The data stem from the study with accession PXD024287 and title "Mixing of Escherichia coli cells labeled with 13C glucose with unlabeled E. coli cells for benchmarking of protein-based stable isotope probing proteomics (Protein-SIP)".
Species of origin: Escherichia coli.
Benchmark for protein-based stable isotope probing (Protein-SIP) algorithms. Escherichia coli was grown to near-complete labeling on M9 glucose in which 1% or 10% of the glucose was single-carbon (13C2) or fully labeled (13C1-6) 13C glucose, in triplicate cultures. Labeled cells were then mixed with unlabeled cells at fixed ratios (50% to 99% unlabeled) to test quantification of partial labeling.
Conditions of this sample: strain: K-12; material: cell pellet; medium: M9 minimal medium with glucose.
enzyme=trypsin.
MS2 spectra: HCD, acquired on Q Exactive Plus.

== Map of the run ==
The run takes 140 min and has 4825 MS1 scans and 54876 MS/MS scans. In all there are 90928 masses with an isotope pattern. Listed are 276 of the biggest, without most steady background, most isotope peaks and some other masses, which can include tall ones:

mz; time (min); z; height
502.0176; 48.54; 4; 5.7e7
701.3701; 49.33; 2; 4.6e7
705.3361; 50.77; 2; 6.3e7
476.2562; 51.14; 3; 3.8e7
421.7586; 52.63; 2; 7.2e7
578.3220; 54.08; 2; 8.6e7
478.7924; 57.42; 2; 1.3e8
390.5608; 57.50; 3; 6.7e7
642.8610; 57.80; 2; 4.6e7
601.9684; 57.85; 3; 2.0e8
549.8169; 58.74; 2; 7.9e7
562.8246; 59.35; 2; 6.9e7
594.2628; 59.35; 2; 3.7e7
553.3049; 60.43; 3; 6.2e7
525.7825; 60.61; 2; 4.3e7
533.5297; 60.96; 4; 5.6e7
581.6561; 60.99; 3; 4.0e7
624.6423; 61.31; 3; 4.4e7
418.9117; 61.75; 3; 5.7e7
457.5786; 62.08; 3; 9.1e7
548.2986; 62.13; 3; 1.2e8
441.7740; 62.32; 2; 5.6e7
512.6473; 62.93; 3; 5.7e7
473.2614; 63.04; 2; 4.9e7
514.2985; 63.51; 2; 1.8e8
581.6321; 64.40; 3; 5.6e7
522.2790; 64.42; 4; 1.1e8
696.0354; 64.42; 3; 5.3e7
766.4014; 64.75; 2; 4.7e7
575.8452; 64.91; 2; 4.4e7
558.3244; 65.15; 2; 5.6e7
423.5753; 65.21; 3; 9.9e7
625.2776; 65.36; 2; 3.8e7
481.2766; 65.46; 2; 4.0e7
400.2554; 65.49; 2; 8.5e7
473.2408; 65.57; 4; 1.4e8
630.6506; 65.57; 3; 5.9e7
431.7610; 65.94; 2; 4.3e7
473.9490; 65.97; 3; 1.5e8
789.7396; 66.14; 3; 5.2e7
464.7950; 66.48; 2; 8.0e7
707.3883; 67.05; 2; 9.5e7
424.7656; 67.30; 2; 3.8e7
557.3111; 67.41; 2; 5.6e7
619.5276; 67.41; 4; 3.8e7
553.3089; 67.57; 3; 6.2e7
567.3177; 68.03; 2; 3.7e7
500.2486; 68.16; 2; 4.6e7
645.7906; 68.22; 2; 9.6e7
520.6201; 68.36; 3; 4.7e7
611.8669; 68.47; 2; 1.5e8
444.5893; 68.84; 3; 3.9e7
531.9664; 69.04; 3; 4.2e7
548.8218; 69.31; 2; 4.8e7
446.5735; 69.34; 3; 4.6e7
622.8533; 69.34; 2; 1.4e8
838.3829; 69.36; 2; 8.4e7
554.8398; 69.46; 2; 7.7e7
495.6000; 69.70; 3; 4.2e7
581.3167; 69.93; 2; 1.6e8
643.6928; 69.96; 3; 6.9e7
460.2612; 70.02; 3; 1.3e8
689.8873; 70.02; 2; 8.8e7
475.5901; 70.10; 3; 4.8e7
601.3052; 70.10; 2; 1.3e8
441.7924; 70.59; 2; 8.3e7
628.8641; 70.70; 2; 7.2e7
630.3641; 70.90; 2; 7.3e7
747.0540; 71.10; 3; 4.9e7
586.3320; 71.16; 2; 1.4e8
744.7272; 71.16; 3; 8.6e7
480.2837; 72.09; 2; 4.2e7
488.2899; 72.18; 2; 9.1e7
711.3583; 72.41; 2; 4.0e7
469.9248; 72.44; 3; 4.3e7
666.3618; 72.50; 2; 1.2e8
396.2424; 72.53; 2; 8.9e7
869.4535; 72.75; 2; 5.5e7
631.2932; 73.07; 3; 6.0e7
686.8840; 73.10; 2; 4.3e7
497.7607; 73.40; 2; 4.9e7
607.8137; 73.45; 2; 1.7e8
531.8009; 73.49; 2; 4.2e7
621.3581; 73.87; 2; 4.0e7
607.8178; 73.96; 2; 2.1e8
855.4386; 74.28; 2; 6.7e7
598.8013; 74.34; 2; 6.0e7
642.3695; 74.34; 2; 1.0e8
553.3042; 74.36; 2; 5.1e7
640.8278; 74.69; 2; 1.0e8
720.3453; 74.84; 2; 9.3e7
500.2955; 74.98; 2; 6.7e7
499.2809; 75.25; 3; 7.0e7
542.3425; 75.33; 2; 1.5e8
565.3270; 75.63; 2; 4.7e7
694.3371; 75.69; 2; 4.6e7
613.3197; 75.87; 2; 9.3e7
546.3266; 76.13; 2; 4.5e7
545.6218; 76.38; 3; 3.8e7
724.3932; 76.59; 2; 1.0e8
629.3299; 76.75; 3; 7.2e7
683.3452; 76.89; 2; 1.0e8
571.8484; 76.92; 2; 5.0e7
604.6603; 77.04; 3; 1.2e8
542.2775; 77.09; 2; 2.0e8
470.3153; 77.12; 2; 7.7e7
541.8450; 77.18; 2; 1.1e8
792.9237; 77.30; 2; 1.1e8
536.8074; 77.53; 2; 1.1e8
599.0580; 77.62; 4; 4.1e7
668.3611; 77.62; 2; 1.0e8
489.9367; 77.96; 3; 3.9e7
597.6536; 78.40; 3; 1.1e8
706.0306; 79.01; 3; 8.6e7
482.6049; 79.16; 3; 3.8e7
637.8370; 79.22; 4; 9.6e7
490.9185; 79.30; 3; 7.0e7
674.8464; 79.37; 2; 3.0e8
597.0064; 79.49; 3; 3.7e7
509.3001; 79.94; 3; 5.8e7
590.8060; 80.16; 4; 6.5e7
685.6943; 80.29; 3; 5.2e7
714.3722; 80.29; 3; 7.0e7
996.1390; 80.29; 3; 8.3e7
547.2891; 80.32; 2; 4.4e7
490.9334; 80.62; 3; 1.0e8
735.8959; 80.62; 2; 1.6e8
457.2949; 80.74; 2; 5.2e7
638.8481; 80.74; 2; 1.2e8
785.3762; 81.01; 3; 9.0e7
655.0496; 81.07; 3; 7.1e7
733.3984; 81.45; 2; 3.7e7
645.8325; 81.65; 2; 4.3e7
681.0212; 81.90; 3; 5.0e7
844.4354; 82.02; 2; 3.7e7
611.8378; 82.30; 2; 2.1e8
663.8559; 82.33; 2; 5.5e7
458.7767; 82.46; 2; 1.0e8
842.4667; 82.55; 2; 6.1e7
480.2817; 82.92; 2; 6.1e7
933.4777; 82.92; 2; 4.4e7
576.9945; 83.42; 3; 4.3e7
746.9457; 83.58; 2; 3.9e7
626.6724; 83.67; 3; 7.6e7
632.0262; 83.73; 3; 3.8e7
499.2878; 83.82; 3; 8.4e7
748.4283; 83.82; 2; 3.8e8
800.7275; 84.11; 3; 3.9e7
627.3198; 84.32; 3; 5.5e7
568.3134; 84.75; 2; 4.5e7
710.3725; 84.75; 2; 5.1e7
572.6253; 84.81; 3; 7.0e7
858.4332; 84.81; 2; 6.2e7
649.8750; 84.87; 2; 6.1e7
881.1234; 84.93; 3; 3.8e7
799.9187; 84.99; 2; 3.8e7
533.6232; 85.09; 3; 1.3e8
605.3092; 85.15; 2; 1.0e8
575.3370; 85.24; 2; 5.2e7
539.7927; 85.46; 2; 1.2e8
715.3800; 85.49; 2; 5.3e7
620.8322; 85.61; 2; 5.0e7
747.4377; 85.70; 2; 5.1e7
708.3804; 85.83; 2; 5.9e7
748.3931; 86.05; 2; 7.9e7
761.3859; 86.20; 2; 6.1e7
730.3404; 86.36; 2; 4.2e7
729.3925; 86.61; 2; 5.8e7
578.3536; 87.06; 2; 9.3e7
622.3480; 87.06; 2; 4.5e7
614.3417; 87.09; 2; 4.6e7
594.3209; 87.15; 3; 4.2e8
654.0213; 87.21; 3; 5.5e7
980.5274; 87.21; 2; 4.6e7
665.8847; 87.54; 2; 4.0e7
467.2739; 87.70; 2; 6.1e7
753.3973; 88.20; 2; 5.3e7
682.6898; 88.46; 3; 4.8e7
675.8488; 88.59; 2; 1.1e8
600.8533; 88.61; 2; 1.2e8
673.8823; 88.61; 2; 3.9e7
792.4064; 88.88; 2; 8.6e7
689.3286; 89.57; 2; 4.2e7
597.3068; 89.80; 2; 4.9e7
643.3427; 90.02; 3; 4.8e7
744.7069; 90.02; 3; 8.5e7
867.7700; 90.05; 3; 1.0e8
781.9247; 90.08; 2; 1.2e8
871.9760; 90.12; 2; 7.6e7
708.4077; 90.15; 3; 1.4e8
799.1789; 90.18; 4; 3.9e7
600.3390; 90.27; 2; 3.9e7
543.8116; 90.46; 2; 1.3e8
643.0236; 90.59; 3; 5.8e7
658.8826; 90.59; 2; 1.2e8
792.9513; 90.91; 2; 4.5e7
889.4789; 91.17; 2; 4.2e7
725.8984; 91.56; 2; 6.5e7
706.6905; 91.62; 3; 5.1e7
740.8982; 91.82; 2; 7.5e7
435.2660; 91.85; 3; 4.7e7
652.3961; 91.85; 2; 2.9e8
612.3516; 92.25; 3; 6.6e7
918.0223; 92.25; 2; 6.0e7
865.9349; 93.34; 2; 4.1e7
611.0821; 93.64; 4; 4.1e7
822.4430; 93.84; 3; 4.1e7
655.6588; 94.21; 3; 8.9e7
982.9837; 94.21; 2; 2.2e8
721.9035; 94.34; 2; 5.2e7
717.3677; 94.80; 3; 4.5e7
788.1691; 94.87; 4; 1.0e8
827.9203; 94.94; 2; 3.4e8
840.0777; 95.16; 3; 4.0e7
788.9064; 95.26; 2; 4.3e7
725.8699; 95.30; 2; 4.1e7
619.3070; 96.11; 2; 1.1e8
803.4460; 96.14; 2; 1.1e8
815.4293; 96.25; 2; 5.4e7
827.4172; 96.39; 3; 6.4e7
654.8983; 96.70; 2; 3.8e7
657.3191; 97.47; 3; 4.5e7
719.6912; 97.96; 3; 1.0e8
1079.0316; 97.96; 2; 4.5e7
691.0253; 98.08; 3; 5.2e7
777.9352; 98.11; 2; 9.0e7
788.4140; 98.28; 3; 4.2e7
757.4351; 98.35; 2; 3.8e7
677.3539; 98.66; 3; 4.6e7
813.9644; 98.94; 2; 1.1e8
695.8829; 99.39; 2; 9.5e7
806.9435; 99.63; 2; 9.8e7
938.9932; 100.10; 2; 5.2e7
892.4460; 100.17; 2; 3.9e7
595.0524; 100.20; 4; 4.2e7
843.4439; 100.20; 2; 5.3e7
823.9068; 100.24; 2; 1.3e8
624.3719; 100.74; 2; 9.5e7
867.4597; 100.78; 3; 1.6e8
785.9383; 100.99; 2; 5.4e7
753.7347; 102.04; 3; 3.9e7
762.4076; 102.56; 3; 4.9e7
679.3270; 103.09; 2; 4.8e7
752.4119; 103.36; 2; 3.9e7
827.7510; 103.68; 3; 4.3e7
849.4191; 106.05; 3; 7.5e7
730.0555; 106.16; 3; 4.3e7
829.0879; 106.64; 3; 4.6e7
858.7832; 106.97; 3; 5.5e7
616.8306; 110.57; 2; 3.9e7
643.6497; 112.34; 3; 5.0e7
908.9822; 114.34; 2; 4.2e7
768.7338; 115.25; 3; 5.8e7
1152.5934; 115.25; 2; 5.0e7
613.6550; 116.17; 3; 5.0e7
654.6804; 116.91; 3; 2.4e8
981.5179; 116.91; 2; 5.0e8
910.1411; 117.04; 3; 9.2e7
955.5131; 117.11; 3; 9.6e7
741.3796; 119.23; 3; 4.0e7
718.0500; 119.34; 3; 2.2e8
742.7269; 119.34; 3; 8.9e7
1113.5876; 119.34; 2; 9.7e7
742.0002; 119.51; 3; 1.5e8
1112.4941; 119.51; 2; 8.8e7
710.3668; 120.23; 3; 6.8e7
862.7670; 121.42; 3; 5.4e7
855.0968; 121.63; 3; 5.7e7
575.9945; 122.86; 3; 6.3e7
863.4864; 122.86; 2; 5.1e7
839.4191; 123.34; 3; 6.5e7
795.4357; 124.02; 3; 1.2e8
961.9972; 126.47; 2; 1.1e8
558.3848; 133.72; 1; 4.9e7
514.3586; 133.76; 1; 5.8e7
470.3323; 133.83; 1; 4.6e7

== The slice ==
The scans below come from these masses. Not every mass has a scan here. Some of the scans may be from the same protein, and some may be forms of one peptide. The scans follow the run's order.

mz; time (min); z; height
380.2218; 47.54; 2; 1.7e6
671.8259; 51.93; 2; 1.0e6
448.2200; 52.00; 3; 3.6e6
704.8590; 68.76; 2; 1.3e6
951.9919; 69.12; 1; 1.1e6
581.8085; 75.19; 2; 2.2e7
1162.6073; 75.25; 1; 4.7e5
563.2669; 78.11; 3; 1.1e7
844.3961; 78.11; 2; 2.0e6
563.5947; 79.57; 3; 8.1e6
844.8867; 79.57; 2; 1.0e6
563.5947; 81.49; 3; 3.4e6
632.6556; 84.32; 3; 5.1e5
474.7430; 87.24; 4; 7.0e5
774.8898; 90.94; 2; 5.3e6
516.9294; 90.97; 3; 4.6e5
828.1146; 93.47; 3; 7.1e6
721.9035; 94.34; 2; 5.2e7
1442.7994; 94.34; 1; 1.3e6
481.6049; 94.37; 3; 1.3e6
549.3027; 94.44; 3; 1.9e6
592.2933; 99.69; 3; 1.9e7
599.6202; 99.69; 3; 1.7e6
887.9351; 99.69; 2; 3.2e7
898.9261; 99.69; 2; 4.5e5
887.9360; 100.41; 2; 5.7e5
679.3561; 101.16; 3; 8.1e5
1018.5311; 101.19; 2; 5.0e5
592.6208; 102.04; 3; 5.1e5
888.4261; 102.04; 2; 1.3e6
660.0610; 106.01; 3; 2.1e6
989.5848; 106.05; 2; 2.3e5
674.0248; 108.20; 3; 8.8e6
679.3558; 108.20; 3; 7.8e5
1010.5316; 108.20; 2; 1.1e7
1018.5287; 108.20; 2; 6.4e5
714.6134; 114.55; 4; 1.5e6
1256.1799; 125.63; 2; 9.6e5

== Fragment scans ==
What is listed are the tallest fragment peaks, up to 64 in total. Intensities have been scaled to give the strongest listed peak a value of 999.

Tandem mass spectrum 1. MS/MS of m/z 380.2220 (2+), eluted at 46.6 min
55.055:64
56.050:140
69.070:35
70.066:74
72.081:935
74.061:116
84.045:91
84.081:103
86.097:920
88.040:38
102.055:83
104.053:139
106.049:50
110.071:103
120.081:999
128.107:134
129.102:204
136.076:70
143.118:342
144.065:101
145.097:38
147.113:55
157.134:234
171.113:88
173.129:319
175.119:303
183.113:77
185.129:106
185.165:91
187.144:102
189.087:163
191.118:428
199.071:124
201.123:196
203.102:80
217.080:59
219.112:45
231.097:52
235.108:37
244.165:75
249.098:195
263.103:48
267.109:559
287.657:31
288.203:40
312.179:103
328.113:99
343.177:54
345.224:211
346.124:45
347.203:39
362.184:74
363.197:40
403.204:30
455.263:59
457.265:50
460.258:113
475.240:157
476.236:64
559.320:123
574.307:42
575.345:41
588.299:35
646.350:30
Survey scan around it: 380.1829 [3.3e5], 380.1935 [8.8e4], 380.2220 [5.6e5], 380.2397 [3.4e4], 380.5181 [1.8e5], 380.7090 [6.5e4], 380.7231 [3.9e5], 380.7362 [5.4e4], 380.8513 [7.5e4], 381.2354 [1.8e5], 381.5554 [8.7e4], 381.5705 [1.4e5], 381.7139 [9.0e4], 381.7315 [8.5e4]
Fragment annotation:
72.081,imm V
74.061,imm T
86.097,imm L/I
88.040,imm D
173.129,a2
175.119,y1
183.113,b2-H2O
201.123,b2
288.203,y2
345.224,y3
559.320,y5
Peptide candidates:
* VTVDGLR	high
From: Phosphoserine aminotransferase (serC, P23721)

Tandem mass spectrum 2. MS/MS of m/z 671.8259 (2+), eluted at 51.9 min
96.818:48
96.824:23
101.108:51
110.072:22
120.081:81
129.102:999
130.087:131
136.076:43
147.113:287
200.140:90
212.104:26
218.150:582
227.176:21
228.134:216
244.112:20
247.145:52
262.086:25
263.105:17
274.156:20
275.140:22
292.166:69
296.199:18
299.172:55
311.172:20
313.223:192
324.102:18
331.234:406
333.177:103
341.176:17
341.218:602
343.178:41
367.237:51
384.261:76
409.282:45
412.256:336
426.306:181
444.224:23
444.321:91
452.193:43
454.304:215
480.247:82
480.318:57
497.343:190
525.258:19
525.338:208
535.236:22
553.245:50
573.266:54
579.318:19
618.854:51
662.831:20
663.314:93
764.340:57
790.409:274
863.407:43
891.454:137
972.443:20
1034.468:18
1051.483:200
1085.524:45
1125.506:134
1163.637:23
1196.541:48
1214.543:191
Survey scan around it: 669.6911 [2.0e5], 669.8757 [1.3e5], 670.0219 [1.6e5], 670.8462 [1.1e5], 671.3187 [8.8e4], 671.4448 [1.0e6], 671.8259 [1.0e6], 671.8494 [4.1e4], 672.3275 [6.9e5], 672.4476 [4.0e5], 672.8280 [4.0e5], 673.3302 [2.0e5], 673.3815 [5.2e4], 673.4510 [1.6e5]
Fragment annotation:
101.108,a1
120.081,imm F
129.102,y1-H2O
130.087,y1-NH3
136.076,imm Y
147.113,y1
200.140,y2-H2O
218.150,y2
274.156,b2-H2O
275.140,b2-NH3
292.166,b2
311.172,int PNV
333.177,y3
452.193,b3
480.247,y4
535.236,b4-H2O
553.245,b4
573.266,int PNVFD
579.318,y5
663.314,precursor-NH3²⁺
764.340,b6
790.409,y7
863.407,b7
891.454,y8
1034.468,y9-NH3
1051.483,y9
1125.506,b9
1196.541,b10
1214.543,y10
Peptide candidates:
* KYC(cam)TPNVFDAK	high
From: Phosphoserine aminotransferase (serC, P23721)

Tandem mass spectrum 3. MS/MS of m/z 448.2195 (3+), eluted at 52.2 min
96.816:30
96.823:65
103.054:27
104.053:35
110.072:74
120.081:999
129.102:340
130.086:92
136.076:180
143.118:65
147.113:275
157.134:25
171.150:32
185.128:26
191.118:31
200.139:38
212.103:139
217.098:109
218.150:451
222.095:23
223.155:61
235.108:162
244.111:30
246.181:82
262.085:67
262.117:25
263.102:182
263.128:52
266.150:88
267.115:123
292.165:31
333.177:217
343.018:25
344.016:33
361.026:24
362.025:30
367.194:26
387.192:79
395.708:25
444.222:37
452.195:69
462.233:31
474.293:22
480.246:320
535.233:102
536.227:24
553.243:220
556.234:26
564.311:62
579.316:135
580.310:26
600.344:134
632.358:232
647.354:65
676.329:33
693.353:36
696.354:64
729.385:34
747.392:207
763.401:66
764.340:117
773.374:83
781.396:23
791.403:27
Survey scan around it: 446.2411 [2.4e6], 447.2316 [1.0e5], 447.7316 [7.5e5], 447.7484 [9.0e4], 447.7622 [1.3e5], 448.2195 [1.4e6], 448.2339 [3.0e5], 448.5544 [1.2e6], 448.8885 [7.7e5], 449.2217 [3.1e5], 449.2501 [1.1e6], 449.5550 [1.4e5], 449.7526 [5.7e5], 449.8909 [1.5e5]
Same neutral mass as scan 2, at another charge and at about the same time. Shared peaks include that scan's b3, b4, b6, y1, y2, y3, y4 and y5.
Fragment annotation:
120.081,imm F
129.102,y1-H2O
130.086,y1-NH3
136.076,imm Y
147.113,y1
200.139,y2-H2O
212.103,int PN
218.150,y2
235.108,int FD-CO
262.085,int C(cam)T
263.102,int FD
292.165,b2
333.177,y3
387.192,y7-NH3²⁺
395.708,y7²⁺
452.195,b3
462.233,y4-H2O
480.246,y4
535.233,b4-H2O
553.243,b4
579.316,y5
676.329,y6-NH3
693.353,y6
764.340,b6
773.374,y7-NH3
Peptide candidates:
* KYC(cam)TPNVFDAK	high
From: Phosphoserine aminotransferase (serC, P23721)

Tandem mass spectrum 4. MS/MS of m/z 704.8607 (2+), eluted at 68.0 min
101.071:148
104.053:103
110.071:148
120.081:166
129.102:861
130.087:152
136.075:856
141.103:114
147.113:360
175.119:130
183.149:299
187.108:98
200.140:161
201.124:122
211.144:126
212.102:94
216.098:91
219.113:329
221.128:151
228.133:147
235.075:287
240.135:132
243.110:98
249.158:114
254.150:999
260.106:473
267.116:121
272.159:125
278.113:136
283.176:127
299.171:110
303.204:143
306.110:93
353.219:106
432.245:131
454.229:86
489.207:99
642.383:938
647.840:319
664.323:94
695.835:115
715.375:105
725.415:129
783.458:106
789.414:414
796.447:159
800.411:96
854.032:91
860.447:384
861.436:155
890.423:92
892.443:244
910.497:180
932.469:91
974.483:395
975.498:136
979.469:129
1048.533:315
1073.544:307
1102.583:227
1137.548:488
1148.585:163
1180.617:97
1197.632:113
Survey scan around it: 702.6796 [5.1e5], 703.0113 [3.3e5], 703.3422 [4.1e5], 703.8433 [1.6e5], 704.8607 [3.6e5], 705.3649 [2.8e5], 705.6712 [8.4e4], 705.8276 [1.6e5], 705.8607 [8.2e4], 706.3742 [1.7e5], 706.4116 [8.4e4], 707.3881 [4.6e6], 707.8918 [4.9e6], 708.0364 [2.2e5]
Fragment annotation:
104.053,imm M
129.102,y1-H2O
130.087,y1-NH3
136.075,imm Y
147.113,y1
254.150,b3-H2O
272.159,b3
303.204,y3
432.245,y4
642.383,y6
725.415,y7-CH4SO
789.414,y7
860.447,y8
910.497,y9-CH4SO
974.483,y9
1137.548,y10
Peptide candidates:
* ASIYNAM(ox)PLEGVK	high
From: Phosphoserine aminotransferase (serC, P23721)

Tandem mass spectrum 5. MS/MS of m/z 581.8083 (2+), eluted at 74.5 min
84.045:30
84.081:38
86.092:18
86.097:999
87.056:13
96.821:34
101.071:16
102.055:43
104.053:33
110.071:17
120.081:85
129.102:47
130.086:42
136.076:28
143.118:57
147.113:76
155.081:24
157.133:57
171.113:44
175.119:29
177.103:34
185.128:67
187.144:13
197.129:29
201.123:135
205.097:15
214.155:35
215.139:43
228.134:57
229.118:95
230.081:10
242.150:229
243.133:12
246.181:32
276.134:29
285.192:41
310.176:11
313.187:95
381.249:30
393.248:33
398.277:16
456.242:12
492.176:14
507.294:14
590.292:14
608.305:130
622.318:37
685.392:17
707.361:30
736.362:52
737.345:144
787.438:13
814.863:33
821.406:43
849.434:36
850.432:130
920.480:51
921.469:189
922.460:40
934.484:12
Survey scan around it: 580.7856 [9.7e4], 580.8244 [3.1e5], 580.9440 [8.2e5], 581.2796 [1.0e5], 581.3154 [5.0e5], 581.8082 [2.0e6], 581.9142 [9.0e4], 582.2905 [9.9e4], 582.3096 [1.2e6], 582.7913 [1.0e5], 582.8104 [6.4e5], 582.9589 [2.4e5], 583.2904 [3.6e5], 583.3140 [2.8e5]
Fragment annotation:
84.081,imm K-NH3
86.097,imm L/I
87.056,imm N
129.102,y1-H2O
130.086,y1-NH3
136.076,imm Y
147.113,y1
197.129,int VP
201.123,a2
228.134,int LN
229.118,b2
310.176,y2
456.242,b4
590.292,y5-H2O
608.305,y5
707.361,y6
821.406,y7
934.484,y8
Peptide candidates:
* DLLNVPSNYK	high
From: Phosphoserine aminotransferase (serC, P23721)

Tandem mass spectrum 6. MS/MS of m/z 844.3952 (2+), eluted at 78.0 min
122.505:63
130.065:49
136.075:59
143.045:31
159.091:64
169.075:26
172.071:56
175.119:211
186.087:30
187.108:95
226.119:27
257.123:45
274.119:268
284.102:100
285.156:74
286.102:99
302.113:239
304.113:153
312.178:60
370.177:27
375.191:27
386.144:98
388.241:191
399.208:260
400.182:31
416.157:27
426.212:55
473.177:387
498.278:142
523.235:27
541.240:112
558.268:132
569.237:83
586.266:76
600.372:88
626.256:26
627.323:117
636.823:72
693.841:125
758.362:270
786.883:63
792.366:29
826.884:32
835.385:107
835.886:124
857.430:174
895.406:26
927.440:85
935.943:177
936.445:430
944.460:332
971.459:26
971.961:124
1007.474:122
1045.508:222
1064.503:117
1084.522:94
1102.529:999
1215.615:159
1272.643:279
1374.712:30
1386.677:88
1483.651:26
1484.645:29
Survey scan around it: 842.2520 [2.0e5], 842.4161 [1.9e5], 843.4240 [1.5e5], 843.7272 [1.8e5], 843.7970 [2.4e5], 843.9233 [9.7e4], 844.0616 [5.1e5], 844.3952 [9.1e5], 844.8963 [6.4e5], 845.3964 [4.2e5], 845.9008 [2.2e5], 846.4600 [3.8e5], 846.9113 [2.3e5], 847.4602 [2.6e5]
Fragment annotation:
159.091,imm W
172.071,int NG
175.119,y1
187.108,int SV
274.119,a2
284.102,b2-H2O
285.156,int NGL
302.113,b2
312.178,y2
399.208,y3
416.157,b3
473.177,b4
498.278,y4
558.268,a5
569.237,b5-NH3
586.266,b5
626.256,b6-NH3
627.323,y5
636.823,y12²⁺
693.841,y13²⁺
758.362,y6
786.883,y14²⁺
835.385,precursor-H2O²⁺
835.886,precursor-NH3²⁺
857.430,y7
927.440,y8-NH3
944.460,y8
1045.508,y9
1084.522,y10-H2O
1102.529,y10
1215.615,y11
1272.643,y12
1386.677,y13
Peptide candidates:
* DWNGLGTSVMEVSHR	high
From: Phosphoserine aminotransferase (serC, P23721)

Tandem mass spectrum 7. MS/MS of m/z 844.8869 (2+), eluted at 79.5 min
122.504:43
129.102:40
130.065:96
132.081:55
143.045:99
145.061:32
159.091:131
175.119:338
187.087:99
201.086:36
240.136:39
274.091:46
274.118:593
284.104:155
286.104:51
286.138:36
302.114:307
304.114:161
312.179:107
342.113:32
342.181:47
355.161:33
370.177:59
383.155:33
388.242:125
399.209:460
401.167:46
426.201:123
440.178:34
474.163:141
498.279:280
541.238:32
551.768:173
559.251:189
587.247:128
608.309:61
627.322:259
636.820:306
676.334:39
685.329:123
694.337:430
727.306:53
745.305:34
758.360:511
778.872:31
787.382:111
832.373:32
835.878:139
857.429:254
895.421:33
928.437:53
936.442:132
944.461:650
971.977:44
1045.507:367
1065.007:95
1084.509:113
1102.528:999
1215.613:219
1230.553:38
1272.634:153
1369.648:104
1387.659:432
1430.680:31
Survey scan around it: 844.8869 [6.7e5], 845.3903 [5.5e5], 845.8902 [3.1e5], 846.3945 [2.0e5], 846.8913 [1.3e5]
Compared with scan 6, this peptide measures about 0.98 Da heavier. Recurring here: that scan's y6, y7, y8, y9, y10, y11, y12 and y12²⁺. Moved by the same mass, divided by the ion's charge: scan 6's b4 to 474.163, b5 to 587.247, y13 to 1387.659, y13²⁺ to 694.337, y14²⁺ to 787.382.
Fragment annotation:
159.091,imm W
175.119,y1
274.118,a2
284.104,b2-H2O
286.138,int N(deam)GL
302.114,b2
312.179,y2
399.209,y3
474.163,b4
498.279,y4
551.768,y10²⁺
559.251,a5
587.247,b5
608.309,y11²⁺
627.322,y5
636.820,y12²⁺
685.329,y13-H2O²⁺
694.337,y13²⁺
727.306,b7-H2O
758.360,y6
787.382,y14²⁺
835.878,precursor-H2O²⁺
857.429,y7
944.461,y8
1045.507,y9
1084.509,y10-H2O
1102.528,y10
1215.613,y11
1272.634,y12
1369.648,y13-H2O
1387.659,y13
Peptide candidates:
* DWN(deam)GLGTSVMEVSHR	high
From: Phosphoserine aminotransferase (serC, P23721)

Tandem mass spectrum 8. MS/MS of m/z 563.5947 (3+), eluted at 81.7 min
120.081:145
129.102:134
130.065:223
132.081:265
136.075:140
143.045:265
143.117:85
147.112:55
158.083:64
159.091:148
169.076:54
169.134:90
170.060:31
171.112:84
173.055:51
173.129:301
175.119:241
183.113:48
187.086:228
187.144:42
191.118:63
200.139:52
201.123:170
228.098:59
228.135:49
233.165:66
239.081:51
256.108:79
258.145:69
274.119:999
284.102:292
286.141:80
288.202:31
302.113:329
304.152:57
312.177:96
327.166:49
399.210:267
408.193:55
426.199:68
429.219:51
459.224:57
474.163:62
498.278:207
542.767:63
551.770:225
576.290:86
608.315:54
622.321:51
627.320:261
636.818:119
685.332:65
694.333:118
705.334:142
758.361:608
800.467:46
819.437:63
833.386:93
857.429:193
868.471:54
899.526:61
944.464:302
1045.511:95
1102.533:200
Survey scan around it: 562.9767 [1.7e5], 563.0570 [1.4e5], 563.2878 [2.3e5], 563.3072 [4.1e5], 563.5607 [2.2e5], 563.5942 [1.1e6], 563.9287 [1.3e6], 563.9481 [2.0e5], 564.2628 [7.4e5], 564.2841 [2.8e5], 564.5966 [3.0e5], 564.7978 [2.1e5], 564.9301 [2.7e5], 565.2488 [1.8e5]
Same neutral mass as scan 7, in a different charge state, but 2 min later. The peaks in common include scan 7's y7, y8, y9, y10, y10²⁺, y11²⁺, y12²⁺ and y13²⁺.
Fragment annotation:
143.117,int GL-CO
159.091,imm W
171.112,int GL
173.055,int N(deam)G
175.119,y1
228.135,int GLG
274.119,a2
284.102,b2-H2O
286.141,int N(deam)GL
302.113,b2
312.177,y2
399.210,y3
429.219,y7²⁺
459.224,int VMEV
474.163,b4
498.278,y4
542.767,y10-H2O²⁺
551.770,y10²⁺
608.315,y11²⁺
627.320,y5
636.818,y12²⁺
685.332,y13-H2O²⁺
694.333,y13²⁺
758.361,y6
857.429,y7
944.464,y8
1045.511,y9
1102.533,y10
Peptide candidates:
* DWN(deam)GLGTSVMEVSHR	high
From: Phosphoserine aminotransferase (serC, P23721)

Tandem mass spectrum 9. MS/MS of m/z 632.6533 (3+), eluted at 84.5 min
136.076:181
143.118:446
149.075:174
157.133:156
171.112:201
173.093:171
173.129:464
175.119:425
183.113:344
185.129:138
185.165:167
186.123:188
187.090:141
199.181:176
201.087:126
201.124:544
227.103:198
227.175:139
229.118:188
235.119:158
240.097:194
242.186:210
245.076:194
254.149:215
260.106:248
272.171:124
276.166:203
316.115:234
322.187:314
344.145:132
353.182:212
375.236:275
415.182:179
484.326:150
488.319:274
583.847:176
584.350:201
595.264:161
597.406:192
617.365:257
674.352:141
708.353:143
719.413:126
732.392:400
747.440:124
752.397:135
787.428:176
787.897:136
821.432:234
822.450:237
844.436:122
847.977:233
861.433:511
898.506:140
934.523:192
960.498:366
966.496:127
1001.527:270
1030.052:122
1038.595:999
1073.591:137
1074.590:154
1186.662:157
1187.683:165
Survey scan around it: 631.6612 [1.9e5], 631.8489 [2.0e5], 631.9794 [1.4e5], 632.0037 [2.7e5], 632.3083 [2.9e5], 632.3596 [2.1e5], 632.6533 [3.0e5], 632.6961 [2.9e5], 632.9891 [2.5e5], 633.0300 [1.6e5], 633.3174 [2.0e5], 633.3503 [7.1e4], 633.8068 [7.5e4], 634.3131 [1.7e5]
Fragment annotation:
175.119,y1
186.123,b2
322.187,y2
787.897,b14²⁺
861.433,b15²⁺
Peptide candidates:
* GKEFIQVAEEAEKDFR	low
From: Phosphoserine aminotransferase (serC, P23721), if the peptide is right
Looks chimeric with: MQTPHILIVEDELVTR, charge 3, m/z 632.01; its peaks: b2 260.106, y2 276.166, y3 375.236, y4 488.319, b5 595.264, y5 617.365, b6 708.353, y6 732.392, b7 821.432, b8 934.523, y8 960.498, y9 1073.591, y10 1186.662

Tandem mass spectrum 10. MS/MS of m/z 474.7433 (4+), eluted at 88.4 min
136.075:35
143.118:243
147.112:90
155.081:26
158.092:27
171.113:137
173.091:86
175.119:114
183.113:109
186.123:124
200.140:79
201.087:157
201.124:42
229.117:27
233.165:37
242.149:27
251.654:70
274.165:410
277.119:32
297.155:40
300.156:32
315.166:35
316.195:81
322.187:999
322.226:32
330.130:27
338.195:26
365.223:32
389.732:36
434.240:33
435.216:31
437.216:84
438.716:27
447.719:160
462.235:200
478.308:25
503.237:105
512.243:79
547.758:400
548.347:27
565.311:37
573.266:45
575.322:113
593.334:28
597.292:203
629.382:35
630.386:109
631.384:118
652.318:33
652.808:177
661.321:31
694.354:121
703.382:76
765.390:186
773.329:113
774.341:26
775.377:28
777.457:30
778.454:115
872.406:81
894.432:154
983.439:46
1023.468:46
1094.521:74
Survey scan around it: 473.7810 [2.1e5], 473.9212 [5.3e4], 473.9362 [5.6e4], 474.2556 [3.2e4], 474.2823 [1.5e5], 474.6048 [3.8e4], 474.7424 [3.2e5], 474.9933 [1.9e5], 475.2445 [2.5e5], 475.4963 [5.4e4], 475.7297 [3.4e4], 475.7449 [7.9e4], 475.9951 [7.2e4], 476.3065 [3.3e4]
Fragment annotation:
143.118,int VA-CO
158.092,y1-NH3
171.113,int VA
173.091,int AE-CO
175.119,y1
186.123,b2
201.087,int AE
242.149,int IQ
277.119,int EF
297.155,b3-H2O
300.156,int VAE
315.166,b3
322.187,y2
330.130,int AEE
434.240,a4
437.216,y3
438.716,y7-H2O²⁺
447.719,y7²⁺
462.235,b4
503.237,y8-H2O²⁺
512.243,y8²⁺
547.758,y9²⁺
565.311,y4
575.322,b5
597.292,y10²⁺
652.318,y11-H2O²⁺
652.808,y11-NH3²⁺
661.321,y11²⁺
694.354,y5
703.382,b6
765.390,y6
894.432,y7
1023.468,y8
1094.521,y9
Peptide candidates:
* GKEFIQVAEEAEKDFR	high
From: Phosphoserine aminotransferase (serC, P23721)

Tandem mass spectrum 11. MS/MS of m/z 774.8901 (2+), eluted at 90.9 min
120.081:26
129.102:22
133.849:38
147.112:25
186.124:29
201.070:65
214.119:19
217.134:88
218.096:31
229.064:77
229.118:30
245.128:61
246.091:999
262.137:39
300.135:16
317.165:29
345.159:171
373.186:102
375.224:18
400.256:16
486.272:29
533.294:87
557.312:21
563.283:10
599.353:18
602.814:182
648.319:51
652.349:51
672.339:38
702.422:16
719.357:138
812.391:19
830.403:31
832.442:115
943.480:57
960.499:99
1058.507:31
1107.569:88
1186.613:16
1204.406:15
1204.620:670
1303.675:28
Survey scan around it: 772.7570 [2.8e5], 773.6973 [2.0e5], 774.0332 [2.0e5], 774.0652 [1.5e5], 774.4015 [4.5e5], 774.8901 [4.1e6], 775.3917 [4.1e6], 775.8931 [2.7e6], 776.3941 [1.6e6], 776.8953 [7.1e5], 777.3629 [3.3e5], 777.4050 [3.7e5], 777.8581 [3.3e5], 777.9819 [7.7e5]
Fragment annotation:
120.081,imm F
129.102,y1-H2O
147.112,y1
186.124,int NV-CO
214.119,int NV
217.134,int PF-CO
218.096,a2
229.064,b2-NH3
229.118,int LD
245.128,int PF
246.091,b2
262.137,y2
317.165,a3
345.159,b3
373.186,int PFQ
375.224,y3
486.272,int PFQL
533.294,y5
602.814,y11²⁺
648.319,y6
652.349,y12²⁺
672.339,int PFQLAD
719.357,y7
832.442,y8
943.480,y9-NH3
960.499,y9
1107.569,y10
1186.613,y11-H2O
1204.620,y11
Peptide candidates:
* MNVPFQLADSALDK	high
From: Phosphoserine aminotransferase (serC, P23721)

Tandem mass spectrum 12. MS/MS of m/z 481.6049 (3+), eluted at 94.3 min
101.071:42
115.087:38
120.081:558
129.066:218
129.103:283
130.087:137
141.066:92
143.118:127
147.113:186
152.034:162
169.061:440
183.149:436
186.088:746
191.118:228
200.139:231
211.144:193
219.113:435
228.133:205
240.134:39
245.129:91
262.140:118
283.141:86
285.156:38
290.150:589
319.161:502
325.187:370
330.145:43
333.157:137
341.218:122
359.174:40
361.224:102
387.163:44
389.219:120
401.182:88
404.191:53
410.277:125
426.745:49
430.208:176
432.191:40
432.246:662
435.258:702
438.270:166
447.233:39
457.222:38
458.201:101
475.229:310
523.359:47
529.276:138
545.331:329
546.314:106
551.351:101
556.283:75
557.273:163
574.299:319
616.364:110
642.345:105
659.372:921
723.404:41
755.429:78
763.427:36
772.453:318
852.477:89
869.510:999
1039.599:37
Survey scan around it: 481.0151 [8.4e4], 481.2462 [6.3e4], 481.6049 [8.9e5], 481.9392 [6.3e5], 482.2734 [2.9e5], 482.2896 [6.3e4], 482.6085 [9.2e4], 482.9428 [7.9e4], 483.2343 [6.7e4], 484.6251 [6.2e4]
Fragment annotation:
101.071,imm Q
120.081,imm F
129.103,y1-H2O
130.087,y1-NH3
147.113,y1
169.061,b2-NH3
183.149,int PL-CO
186.088,b2
191.118,int FA-CO
200.139,int LN-CO
211.144,int PL
219.113,int FA
228.133,int LN
262.140,y2
290.150,int FAA
319.161,y3
325.187,int PLN
333.157,b3
341.218,int LNI
387.163,b4-NH3
389.219,int FAAV
404.191,b4
426.745,y8-NH3²⁺
432.246,y4
435.258,y8²⁺
438.270,int PLNI
447.233,a5
457.222,b5-H2O
458.201,b5-NH3
475.229,b5
545.331,y5
556.283,b6-H2O
557.273,b6-NH3
574.299,b6
642.345,y6-NH3
659.372,y6
755.429,y7-NH3
772.453,y7
852.477,y8-NH3
869.510,y8
Peptide candidates:
* GQFAAVPLNILGDK	high
From: Phosphoserine aminotransferase (serC, P23721)

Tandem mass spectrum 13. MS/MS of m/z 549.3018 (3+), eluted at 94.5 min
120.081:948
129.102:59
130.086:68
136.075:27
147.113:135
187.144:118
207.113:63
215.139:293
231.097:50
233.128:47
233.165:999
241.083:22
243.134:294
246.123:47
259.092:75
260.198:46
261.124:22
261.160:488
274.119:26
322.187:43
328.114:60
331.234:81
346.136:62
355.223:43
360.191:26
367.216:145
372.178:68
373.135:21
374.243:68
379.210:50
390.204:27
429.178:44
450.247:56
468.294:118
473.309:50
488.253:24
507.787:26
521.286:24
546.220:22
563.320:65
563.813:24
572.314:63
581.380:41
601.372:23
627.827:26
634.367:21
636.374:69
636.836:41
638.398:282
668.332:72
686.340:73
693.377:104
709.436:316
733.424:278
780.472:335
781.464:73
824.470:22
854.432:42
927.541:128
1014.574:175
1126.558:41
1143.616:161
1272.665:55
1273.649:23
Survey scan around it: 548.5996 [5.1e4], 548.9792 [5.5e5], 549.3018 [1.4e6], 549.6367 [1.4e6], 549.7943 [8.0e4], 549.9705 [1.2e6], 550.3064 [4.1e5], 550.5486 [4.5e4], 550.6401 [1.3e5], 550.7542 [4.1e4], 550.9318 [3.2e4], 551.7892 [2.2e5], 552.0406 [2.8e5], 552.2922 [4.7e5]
Fragment annotation:
120.081,imm F
129.102,y1-H2O
130.086,y1-NH3
147.113,y1
231.097,int EE-CO
233.165,a2
241.083,int EE-H2O
243.134,int LE
259.092,int EE
260.198,y2
261.160,b2
322.187,int LHA
331.234,y3
355.223,y7²⁺
372.178,int LEE
374.243,b3
379.210,int AGLH
390.204,int FLE
468.294,y4
507.787,y10²⁺
572.314,y11²⁺
581.380,y5
627.827,y12-H2O²⁺
636.836,y12²⁺
638.398,y6
693.377,y13²⁺
709.436,y7
780.472,y8
927.541,y9
1014.574,y10
1143.616,y11
1272.665,y12
Peptide candidates:
* LFLEESFAAGLHALK	high
From: Phosphoserine aminotransferase (serC, P23721)
Looks chimeric with: TIVDQELLPYVQVK, charge 3, m/z 548.98; its peaks: b2 215.139, y4 473.309, y5 636.374, b6 686.340, y6 733.424

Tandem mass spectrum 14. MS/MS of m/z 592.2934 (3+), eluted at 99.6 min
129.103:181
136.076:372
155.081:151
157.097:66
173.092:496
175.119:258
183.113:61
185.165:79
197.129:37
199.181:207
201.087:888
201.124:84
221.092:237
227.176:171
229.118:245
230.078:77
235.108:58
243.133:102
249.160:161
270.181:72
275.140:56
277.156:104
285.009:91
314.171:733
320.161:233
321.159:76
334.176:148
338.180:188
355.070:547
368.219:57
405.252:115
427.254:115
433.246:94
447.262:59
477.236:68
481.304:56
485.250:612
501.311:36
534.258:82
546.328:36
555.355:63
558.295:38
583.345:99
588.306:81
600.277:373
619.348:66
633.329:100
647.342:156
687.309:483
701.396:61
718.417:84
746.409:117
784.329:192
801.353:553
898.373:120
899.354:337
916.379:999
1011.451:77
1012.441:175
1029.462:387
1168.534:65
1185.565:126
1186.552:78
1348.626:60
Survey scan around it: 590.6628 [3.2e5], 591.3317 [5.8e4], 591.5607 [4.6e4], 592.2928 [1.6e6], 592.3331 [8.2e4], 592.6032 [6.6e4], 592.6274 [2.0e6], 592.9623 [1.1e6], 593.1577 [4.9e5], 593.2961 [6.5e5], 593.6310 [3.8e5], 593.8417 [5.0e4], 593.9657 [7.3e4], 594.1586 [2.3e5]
Fragment annotation:
129.103,int GV-CO
136.076,imm Y
157.097,int GV
173.092,a2
175.119,y1
199.181,int LL-CO
201.087,b2
201.124,int ID-CO
221.092,int YG
227.176,int LL
229.118,int ID
230.078,int DN
243.133,int EL
249.160,int LY-CO
270.181,int GVI
277.156,int LY
314.171,b3
320.161,int YGV
321.159,y2-NH3
334.176,int LYG
338.180,y2
427.254,b4
433.246,int LYGV
447.262,int LLYG
485.250,y3
600.277,y4
619.348,a6
647.342,b6
687.309,y5
718.417,a7
746.409,b7
784.329,y6-NH3
801.353,y6
898.373,y7-H2O
899.354,y7-NH3
916.379,y7
1011.451,y8-H2O
1012.441,y8-NH3
1029.462,y8
1168.534,y10-NH3
1348.626,y11
Peptide candidates:
* AELLYGVIDNSDFYR	high
From: Phosphoserine aminotransferase (serC, P23721)

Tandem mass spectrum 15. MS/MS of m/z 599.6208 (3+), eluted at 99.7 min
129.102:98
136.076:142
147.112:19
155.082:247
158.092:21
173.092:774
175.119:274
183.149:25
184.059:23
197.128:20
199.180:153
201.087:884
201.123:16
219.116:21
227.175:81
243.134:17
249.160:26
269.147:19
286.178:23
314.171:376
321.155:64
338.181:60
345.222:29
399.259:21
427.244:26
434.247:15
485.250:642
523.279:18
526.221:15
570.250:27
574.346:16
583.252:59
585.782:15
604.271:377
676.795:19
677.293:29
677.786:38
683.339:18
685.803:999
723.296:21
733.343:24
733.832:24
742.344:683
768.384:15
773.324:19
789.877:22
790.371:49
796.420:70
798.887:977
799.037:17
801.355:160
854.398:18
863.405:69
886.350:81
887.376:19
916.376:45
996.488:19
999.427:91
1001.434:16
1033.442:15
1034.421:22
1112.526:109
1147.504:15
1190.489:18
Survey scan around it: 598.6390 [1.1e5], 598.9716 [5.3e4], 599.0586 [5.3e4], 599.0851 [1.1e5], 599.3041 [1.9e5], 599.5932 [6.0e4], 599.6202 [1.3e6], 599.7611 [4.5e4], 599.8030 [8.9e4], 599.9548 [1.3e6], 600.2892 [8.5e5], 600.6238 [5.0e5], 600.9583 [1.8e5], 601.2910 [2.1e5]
Relative to scan 14, this peptide measures about 21.98 Da heavier. Recurring here: that scan's b2, b3, y1, y2, y3 and y6.
Fragment annotation:
136.076,imm Y
158.092,y1-NH3
173.092,a2
175.119,y1
199.180,int LL-CO
201.087,b2
227.175,int LL
243.134,int EL
286.178,a3
314.171,b3
321.155,y2-NH3
338.181,y2
485.250,y3
526.221,y8²⁺
583.252,y4-NH3
604.271,y10²⁺
676.795,y11-H2O²⁺
677.293,y11-NH3²⁺
685.803,y11²⁺
733.343,y12-H2O²⁺
733.832,y12-NH3²⁺
742.344,y12²⁺
789.877,y13-H2O²⁺
790.371,y13-NH3²⁺
798.887,y13²⁺
801.355,y6
854.398,y14-H2O²⁺
863.405,y14²⁺
1033.442,y8-H2O
1034.421,y8-NH3
Peptide candidates:
* AELLYGVIDNSDFYR and a sodium ion in place of a proton (+21.982 Da), position not fixed by the fragments	fairly high
From: Phosphoserine aminotransferase (serC, P23721)

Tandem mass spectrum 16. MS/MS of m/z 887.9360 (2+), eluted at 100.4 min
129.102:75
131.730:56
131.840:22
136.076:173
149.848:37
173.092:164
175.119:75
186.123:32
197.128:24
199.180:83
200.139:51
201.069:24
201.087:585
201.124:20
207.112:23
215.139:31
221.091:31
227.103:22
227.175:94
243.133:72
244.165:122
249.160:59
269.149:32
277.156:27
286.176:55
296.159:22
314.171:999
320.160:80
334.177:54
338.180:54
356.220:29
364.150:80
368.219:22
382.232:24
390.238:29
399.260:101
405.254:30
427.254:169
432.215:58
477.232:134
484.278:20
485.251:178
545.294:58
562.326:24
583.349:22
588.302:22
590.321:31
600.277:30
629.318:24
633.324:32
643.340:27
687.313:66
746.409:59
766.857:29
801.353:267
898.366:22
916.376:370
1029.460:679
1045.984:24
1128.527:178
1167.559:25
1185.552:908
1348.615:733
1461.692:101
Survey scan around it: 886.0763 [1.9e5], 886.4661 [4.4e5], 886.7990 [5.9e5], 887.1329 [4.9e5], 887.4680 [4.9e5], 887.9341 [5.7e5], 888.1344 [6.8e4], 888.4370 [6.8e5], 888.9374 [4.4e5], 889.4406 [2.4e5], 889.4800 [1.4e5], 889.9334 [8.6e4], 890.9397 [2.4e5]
The same neutral mass as scan 14, at another charge. Shared peaks include that scan's y2, y3, y4, y5, y6, y7, y8 and y11.
Fragment annotation:
136.076,imm Y
173.092,a2
175.119,y1
199.180,int LL-CO
201.087,b2
215.139,int EL-CO
221.091,int YG
227.175,int LL
243.133,int EL
249.160,int LY-CO
277.156,int LY
286.176,a3
296.159,b3-H2O
314.171,b3
320.160,int YGV
334.177,int LYG
338.180,y2
356.220,int ELL
390.238,int LLY
399.260,a4
427.254,b4
485.251,y3
562.326,a5
590.321,b5
600.277,y4
687.313,y5
746.409,b7
801.353,y6
898.366,y7-H2O
916.376,y7
1029.460,y8
1128.527,y9
1185.552,y10
1348.615,y11
1461.692,y12
Peptide candidates:
* AELLYGVIDNSDFYR	high
From: Phosphoserine aminotransferase (serC, P23721)

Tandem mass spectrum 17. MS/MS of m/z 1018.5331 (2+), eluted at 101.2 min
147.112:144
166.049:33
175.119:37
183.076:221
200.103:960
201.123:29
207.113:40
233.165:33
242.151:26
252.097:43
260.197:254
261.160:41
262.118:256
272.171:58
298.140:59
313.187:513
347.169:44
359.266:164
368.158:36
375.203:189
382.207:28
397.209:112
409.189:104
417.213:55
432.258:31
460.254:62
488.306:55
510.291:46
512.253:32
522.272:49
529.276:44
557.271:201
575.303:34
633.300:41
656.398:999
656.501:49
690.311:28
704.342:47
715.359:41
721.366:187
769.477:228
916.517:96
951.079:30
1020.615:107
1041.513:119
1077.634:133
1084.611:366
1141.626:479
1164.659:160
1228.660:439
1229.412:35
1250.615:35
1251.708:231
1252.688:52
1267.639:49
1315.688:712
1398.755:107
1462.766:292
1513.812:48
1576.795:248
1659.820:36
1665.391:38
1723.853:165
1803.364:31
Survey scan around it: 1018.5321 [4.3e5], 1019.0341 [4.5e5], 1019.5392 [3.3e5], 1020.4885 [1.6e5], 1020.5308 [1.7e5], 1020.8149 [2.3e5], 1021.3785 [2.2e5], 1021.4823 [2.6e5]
Fragment annotation:
147.112,y1
183.076,b2-NH3
200.103,b2
233.165,int IF-CO
242.151,int QI
260.197,y2
261.160,int IF
262.118,int FN
298.140,int PAE
313.187,b3
359.266,y3
375.203,int IFN
397.209,int PAEV
409.189,int FNF
432.258,a4
460.254,b4
488.306,y4
510.291,int PAEVL
522.272,int IFNF
557.271,b5-NH3
656.398,y6
704.342,b6-NH3
721.366,b6
769.477,y7
916.517,y8
1020.615,y10-CH4SO
1077.634,y11-CH4SO
1084.611,y10
1141.626,y11
1164.659,y12-CH4SO
1228.660,y12
1315.688,y13
1398.755,y14-CH4SO
1462.766,y14
1576.795,y15
1723.853,y16
Peptide candidates:
* AQIFNFSSGPAM(ox)LPAEVLK	high
From: Phosphoserine aminotransferase (serC, P23721)

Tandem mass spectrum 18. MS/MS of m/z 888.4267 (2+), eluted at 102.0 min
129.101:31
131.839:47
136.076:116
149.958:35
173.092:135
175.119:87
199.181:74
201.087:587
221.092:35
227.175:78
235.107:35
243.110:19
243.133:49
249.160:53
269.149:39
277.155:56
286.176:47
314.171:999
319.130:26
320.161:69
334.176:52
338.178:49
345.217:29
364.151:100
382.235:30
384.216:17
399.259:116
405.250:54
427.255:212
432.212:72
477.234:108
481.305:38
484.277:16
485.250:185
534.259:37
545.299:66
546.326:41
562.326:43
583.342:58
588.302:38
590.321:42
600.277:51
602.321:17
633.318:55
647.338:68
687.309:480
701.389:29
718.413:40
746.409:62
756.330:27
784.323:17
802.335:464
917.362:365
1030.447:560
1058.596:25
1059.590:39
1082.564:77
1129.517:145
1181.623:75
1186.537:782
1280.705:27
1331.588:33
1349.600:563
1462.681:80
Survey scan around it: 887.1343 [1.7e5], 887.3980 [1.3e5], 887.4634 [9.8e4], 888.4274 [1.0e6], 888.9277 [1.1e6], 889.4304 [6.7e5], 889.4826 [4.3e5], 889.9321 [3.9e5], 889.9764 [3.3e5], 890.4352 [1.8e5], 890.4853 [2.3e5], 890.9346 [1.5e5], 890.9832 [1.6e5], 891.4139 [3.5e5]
Compared with scan 14, this peptide measures about 0.98 Da heavier. The peaks in common include scan 14's b4, b6, b7, y1, y2, y3, y4 and y5. Shifted by that mass: scan 14's y6 to 802.335, y7 to 917.362, y8 to 1030.447, y11 to 1349.600.
Fragment annotation:
136.076,imm Y
173.092,a2
175.119,y1
199.181,int LL-CO
201.087,b2
221.092,int YG
227.175,int LL
243.133,int EL
249.160,int LY-CO
277.155,int LY
286.176,a3
314.171,b3
320.161,int YGV
334.176,int LYG
338.178,y2
399.259,a4
427.255,b4
485.250,y3
562.326,a5
590.321,b5
600.277,y4
647.338,b6
687.309,y5
718.413,a7
746.409,b7
784.323,y6-H2O
802.335,y6
917.362,y7
1030.447,y8
1129.517,y9
1186.537,y10
1331.588,y11-H2O
1349.600,y11
1462.681,y12
Peptide candidates:
* AELLYGVIDN(deam)SDFYR	high
From: Phosphoserine aminotransferase (serC, P23721)

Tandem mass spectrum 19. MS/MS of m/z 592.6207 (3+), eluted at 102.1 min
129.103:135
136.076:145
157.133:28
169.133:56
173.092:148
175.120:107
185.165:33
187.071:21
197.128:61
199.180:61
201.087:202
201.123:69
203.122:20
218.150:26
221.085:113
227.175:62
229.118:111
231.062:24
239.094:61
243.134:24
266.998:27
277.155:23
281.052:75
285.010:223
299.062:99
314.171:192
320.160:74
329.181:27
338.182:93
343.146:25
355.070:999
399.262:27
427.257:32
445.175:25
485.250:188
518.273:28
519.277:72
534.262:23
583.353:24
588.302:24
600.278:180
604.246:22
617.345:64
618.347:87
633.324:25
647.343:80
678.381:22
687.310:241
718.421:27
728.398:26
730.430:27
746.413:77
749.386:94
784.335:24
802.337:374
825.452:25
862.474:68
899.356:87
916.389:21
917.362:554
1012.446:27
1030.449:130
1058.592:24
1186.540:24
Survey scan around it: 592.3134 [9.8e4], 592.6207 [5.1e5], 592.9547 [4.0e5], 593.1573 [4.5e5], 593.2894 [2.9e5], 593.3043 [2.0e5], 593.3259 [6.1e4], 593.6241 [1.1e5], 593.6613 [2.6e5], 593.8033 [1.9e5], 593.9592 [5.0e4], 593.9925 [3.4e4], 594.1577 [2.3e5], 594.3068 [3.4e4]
The same neutral mass as scan 18, in a different charge state and at about the same time. Recurring here: scan 18's y2, y3, y4, y5, y6, y7, y8 and y10.
Fragment annotation:
136.076,imm Y
173.092,a2
175.120,y1
199.180,int LL-CO
201.087,b2
201.123,int ID-CO
227.175,int LL
229.118,int ID
231.062,int DN(deam)
243.134,int EL
277.155,int LY
314.171,b3
320.160,int YGV
338.182,y2
399.262,a4
427.257,b4
485.250,y3
600.278,y4
647.343,b6
687.310,y5
728.398,b7-H2O
746.413,b7
802.337,y6
899.356,y7-H2O
917.362,y7
1012.446,y8-H2O
1030.449,y8
1186.540,y10
Peptide candidates:
* AELLYGVIDN(deam)SDFYR	high
From: Phosphoserine aminotransferase (serC, P23721)

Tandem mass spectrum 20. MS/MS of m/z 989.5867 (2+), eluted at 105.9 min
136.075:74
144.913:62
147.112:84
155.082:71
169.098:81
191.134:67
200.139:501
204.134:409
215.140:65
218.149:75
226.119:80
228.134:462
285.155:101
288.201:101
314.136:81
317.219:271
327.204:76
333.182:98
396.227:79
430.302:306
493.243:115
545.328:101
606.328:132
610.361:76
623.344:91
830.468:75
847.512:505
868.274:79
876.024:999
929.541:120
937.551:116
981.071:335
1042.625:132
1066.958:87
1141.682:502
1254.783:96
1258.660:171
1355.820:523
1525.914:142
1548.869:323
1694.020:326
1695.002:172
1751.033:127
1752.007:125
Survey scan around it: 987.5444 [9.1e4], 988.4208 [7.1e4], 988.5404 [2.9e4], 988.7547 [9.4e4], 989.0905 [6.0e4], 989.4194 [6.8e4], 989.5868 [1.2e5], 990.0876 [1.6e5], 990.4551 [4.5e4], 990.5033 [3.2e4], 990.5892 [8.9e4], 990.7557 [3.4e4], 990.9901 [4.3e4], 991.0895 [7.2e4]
Fragment annotation:
147.112,y1
155.082,int GP
169.098,int PA
200.139,a2
204.134,y2
215.140,int LT
226.119,int GPA
228.134,b2
285.155,b3
317.219,y3
430.302,y4
493.243,b6-NH3
545.328,y5
606.328,b7-NH3
623.344,b7
830.468,y7
847.512,y16²⁺
876.024,y17²⁺
929.541,y8
981.071,precursor-NH3²⁺
1042.625,y9
1141.682,y10
1254.783,y11
1355.820,y12
1525.914,y14
1548.869,b15
1694.020,y16
1751.033,y17
Peptide candidates:
* NIGPAGLTIVIVREDLLGK	high
From: Phosphoserine aminotransferase (serC, P23721)

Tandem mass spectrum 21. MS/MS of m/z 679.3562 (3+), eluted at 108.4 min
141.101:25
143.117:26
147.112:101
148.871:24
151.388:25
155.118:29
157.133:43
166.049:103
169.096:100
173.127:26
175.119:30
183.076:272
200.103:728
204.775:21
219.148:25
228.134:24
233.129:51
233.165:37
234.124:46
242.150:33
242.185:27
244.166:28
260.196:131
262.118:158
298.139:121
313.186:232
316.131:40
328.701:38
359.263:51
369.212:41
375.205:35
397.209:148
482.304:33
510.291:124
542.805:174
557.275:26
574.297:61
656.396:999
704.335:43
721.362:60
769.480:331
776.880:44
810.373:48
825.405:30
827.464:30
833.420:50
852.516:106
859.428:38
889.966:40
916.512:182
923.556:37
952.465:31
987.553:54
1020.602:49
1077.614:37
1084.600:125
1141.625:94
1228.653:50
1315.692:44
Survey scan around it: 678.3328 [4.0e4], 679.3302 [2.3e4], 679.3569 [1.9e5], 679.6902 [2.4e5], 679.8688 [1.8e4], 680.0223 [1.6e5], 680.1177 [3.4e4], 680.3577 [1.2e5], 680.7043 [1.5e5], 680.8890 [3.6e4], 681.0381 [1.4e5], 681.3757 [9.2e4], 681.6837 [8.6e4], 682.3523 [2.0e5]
Same neutral mass as scan 17, in a different charge state, but 7 min later. Recurring here: scan 17's y3, y6, y7, y8, y10, y11, y12 and y13.
Fragment annotation:
141.101,int PA-CO
147.112,y1
169.096,int PA
183.076,b2-NH3
200.103,b2
234.124,int FN-CO
242.150,int QI
242.185,y2-H2O
260.196,y2
262.118,int FN
298.139,int PAE
313.186,b3
316.131,int PAM(ox)
328.701,y6²⁺
359.263,y3
397.209,int PAEV
510.291,int PAEVL
542.805,y10²⁺
557.275,b5-NH3
574.297,b5
656.396,y6
704.335,b6-NH3
721.362,b6
769.480,y7
852.516,y8-CH4SO
916.512,y8
923.556,y9-CH4SO
987.553,y9
1020.602,y10-CH4SO
1084.600,y10
1141.625,y11
1228.653,y12
1315.692,y13
Peptide candidates:
* AQIFNFSSGPAM(ox)LPAEVLK	high
From: Phosphoserine aminotransferase (serC, P23721)

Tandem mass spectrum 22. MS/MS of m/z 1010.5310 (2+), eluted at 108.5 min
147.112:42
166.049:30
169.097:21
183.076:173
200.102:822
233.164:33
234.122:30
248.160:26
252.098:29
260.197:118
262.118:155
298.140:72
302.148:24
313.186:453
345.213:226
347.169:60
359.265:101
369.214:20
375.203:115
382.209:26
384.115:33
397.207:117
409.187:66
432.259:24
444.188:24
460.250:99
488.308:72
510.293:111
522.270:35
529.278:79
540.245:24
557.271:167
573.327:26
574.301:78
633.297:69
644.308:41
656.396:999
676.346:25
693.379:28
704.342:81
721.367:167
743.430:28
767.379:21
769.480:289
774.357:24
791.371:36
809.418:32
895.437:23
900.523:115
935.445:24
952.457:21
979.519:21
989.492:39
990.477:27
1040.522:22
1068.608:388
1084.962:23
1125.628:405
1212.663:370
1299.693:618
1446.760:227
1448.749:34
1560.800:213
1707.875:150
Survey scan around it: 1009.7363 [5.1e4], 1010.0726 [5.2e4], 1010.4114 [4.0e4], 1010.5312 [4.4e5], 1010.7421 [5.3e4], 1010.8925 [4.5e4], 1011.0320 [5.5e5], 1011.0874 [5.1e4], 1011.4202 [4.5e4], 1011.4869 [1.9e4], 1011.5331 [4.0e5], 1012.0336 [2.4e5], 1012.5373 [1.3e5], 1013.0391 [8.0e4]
Compared with scan 21, the neutral mass is about 16.00 Da lighter. Recurring here: scan 21's b3, b5, b6, y1, y2, y3, y6 and y7. Moved by the same mass: that scan's y8 to 900.523, y10 to 1068.608, y11 to 1125.628, y12 to 1212.663, y13 to 1299.693.
Fragment annotation:
147.112,y1
169.097,int PA
183.076,b2-NH3
200.102,b2
234.122,int FN-CO
260.197,y2
262.118,int FN
298.140,int PAE
313.186,b3
359.265,y3
375.203,int IFN
397.207,int PAEV
409.187,int FNF
432.259,a4
460.250,b4
488.308,y4
510.293,int PAEVL
522.270,int IFNF
557.271,b5-NH3
574.301,b5
656.396,y6
704.342,b6-NH3
721.367,b6
769.480,y7
791.371,b7-NH3
895.437,b8
900.523,y8
952.457,b9
1068.608,y10
1125.628,y11
1212.663,y12
1299.693,y13
1446.760,y14
1560.800,y15
1707.875,y16
Peptide candidates:
* AQIFNFSSGPAMLPAEVLK	high
From: Phosphoserine aminotransferase (serC, P23721)

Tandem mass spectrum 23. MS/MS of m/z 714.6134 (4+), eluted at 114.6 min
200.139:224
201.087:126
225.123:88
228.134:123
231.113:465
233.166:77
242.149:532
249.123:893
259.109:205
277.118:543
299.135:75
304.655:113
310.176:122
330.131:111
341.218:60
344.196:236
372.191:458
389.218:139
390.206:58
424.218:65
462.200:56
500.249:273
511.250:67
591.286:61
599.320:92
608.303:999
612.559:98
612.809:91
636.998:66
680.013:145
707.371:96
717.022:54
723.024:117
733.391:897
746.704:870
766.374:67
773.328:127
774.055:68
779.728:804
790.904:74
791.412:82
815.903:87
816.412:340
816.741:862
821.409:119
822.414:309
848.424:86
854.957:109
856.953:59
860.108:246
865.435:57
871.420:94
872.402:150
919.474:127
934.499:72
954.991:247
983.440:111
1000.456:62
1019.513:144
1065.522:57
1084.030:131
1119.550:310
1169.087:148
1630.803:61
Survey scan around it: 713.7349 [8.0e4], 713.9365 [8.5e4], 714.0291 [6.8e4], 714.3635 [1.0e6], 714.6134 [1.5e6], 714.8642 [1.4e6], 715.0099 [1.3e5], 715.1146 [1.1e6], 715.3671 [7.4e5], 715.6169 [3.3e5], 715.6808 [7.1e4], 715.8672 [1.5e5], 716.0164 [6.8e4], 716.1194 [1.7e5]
Fragment annotation:
200.139,int QV-CO
201.087,int AE
228.134,int QV
242.149,int IQ
249.123,a2
259.109,b2-H2O
277.118,b2
299.135,int PSN
304.655,y5²⁺
310.176,y2
330.131,int AEE
341.218,int IQV
372.191,b3-H2O
389.218,int FIQ
390.206,b3
424.218,y3
462.200,int PSNY
500.249,b4-H2O
511.250,y4
599.320,b5-H2O
608.303,y5
636.998,y16³⁺
680.013,y17³⁺
707.371,y6
723.024,y18³⁺
733.391,y12²⁺
746.704,y19³⁺
779.728,y20³⁺
790.904,y13²⁺
791.412,y13²⁺ isotope
821.409,y7
822.414,y21³⁺
854.957,y14²⁺
860.108,y22³⁺
919.474,y15²⁺
934.499,y8
954.991,y16²⁺
1000.456,b9-NH3
1019.513,y17²⁺
1065.522,b18-H2O²⁺
1084.030,y18²⁺
1119.550,y19²⁺
1169.087,y20²⁺
Peptide candidates:
* EFIQVAEEAEKDFRDLLNVPSNYK as its M+1 isotope	high
From: Phosphoserine aminotransferase (serC, P23721)

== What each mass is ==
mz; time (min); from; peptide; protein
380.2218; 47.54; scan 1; VTVDGLR; serC
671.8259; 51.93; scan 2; KYC(cam)TPNVFDAK; serC
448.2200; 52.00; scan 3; KYC(cam)TPNVFDAK; serC
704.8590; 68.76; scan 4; ASIYNAM(ox)PLEGVK; serC
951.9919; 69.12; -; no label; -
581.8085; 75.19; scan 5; DLLNVPSNYK; serC
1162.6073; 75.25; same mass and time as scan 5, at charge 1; DLLNVPSNYK; serC
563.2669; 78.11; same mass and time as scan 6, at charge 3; DWNGLGTSVMEVSHR; serC
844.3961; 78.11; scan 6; DWNGLGTSVMEVSHR; serC
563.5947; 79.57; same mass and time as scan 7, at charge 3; DWN(deam)GLGTSVMEVSHR; serC
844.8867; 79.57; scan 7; DWN(deam)GLGTSVMEVSHR; serC
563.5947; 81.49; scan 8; DWN(deam)GLGTSVMEVSHR; serC
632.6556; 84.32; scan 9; GKEFIQVAEEAEKDFR (uncertain); serC, if the peptide is right
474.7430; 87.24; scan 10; GKEFIQVAEEAEKDFR; serC
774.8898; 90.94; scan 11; MNVPFQLADSALDK; serC
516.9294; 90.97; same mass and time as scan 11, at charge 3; MNVPFQLADSALDK; serC
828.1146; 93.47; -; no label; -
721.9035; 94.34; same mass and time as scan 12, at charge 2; GQFAAVPLNILGDK; serC
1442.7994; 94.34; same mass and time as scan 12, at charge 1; GQFAAVPLNILGDK; serC
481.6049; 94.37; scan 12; GQFAAVPLNILGDK; serC
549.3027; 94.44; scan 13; LFLEESFAAGLHALK; serC
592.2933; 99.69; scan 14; AELLYGVIDNSDFYR; serC
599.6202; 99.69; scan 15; AELLYGVIDNSDFYR with a sodium ion in place of a proton (+21.982 Da); the site is not settled; serC
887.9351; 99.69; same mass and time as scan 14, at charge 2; AELLYGVIDNSDFYR; serC
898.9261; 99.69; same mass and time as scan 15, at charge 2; AELLYGVIDNSDFYR with a sodium ion in place of a proton (+21.982 Da); the site is not settled; serC
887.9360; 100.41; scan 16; AELLYGVIDNSDFYR; serC
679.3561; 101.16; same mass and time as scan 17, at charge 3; AQIFNFSSGPAM(ox)LPAEVLK; serC
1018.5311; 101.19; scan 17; AQIFNFSSGPAM(ox)LPAEVLK; serC
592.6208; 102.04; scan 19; AELLYGVIDN(deam)SDFYR; serC
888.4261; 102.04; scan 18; AELLYGVIDN(deam)SDFYR; serC
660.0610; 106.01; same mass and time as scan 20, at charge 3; NIGPAGLTIVIVREDLLGK; serC
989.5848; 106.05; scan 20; NIGPAGLTIVIVREDLLGK; serC
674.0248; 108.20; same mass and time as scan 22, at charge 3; AQIFNFSSGPAMLPAEVLK; serC
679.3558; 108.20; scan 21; AQIFNFSSGPAM(ox)LPAEVLK; serC
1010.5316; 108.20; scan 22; AQIFNFSSGPAMLPAEVLK; serC
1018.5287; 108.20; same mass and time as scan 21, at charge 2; AQIFNFSSGPAM(ox)LPAEVLK; serC
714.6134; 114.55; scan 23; EFIQVAEEAEKDFRDLLNVPSNYK as its M+1 isotope; serC
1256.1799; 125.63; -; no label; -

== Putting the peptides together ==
- Scans 1, 2, 3, 4, 5, 6, 7, 8, 10, 11, 12, 13, 14, 15, 16, 17, 18, 19, 20, 21, 22 and 23: 13 peptides of Phosphoserine aminotransferase (serC, P23721). These scans cover residues 2-20, 28-68, 78-91, 112-129, 199-217, 273-287, 298-326 and 336-348 of its 362 residues. Scan 9 may belong here too.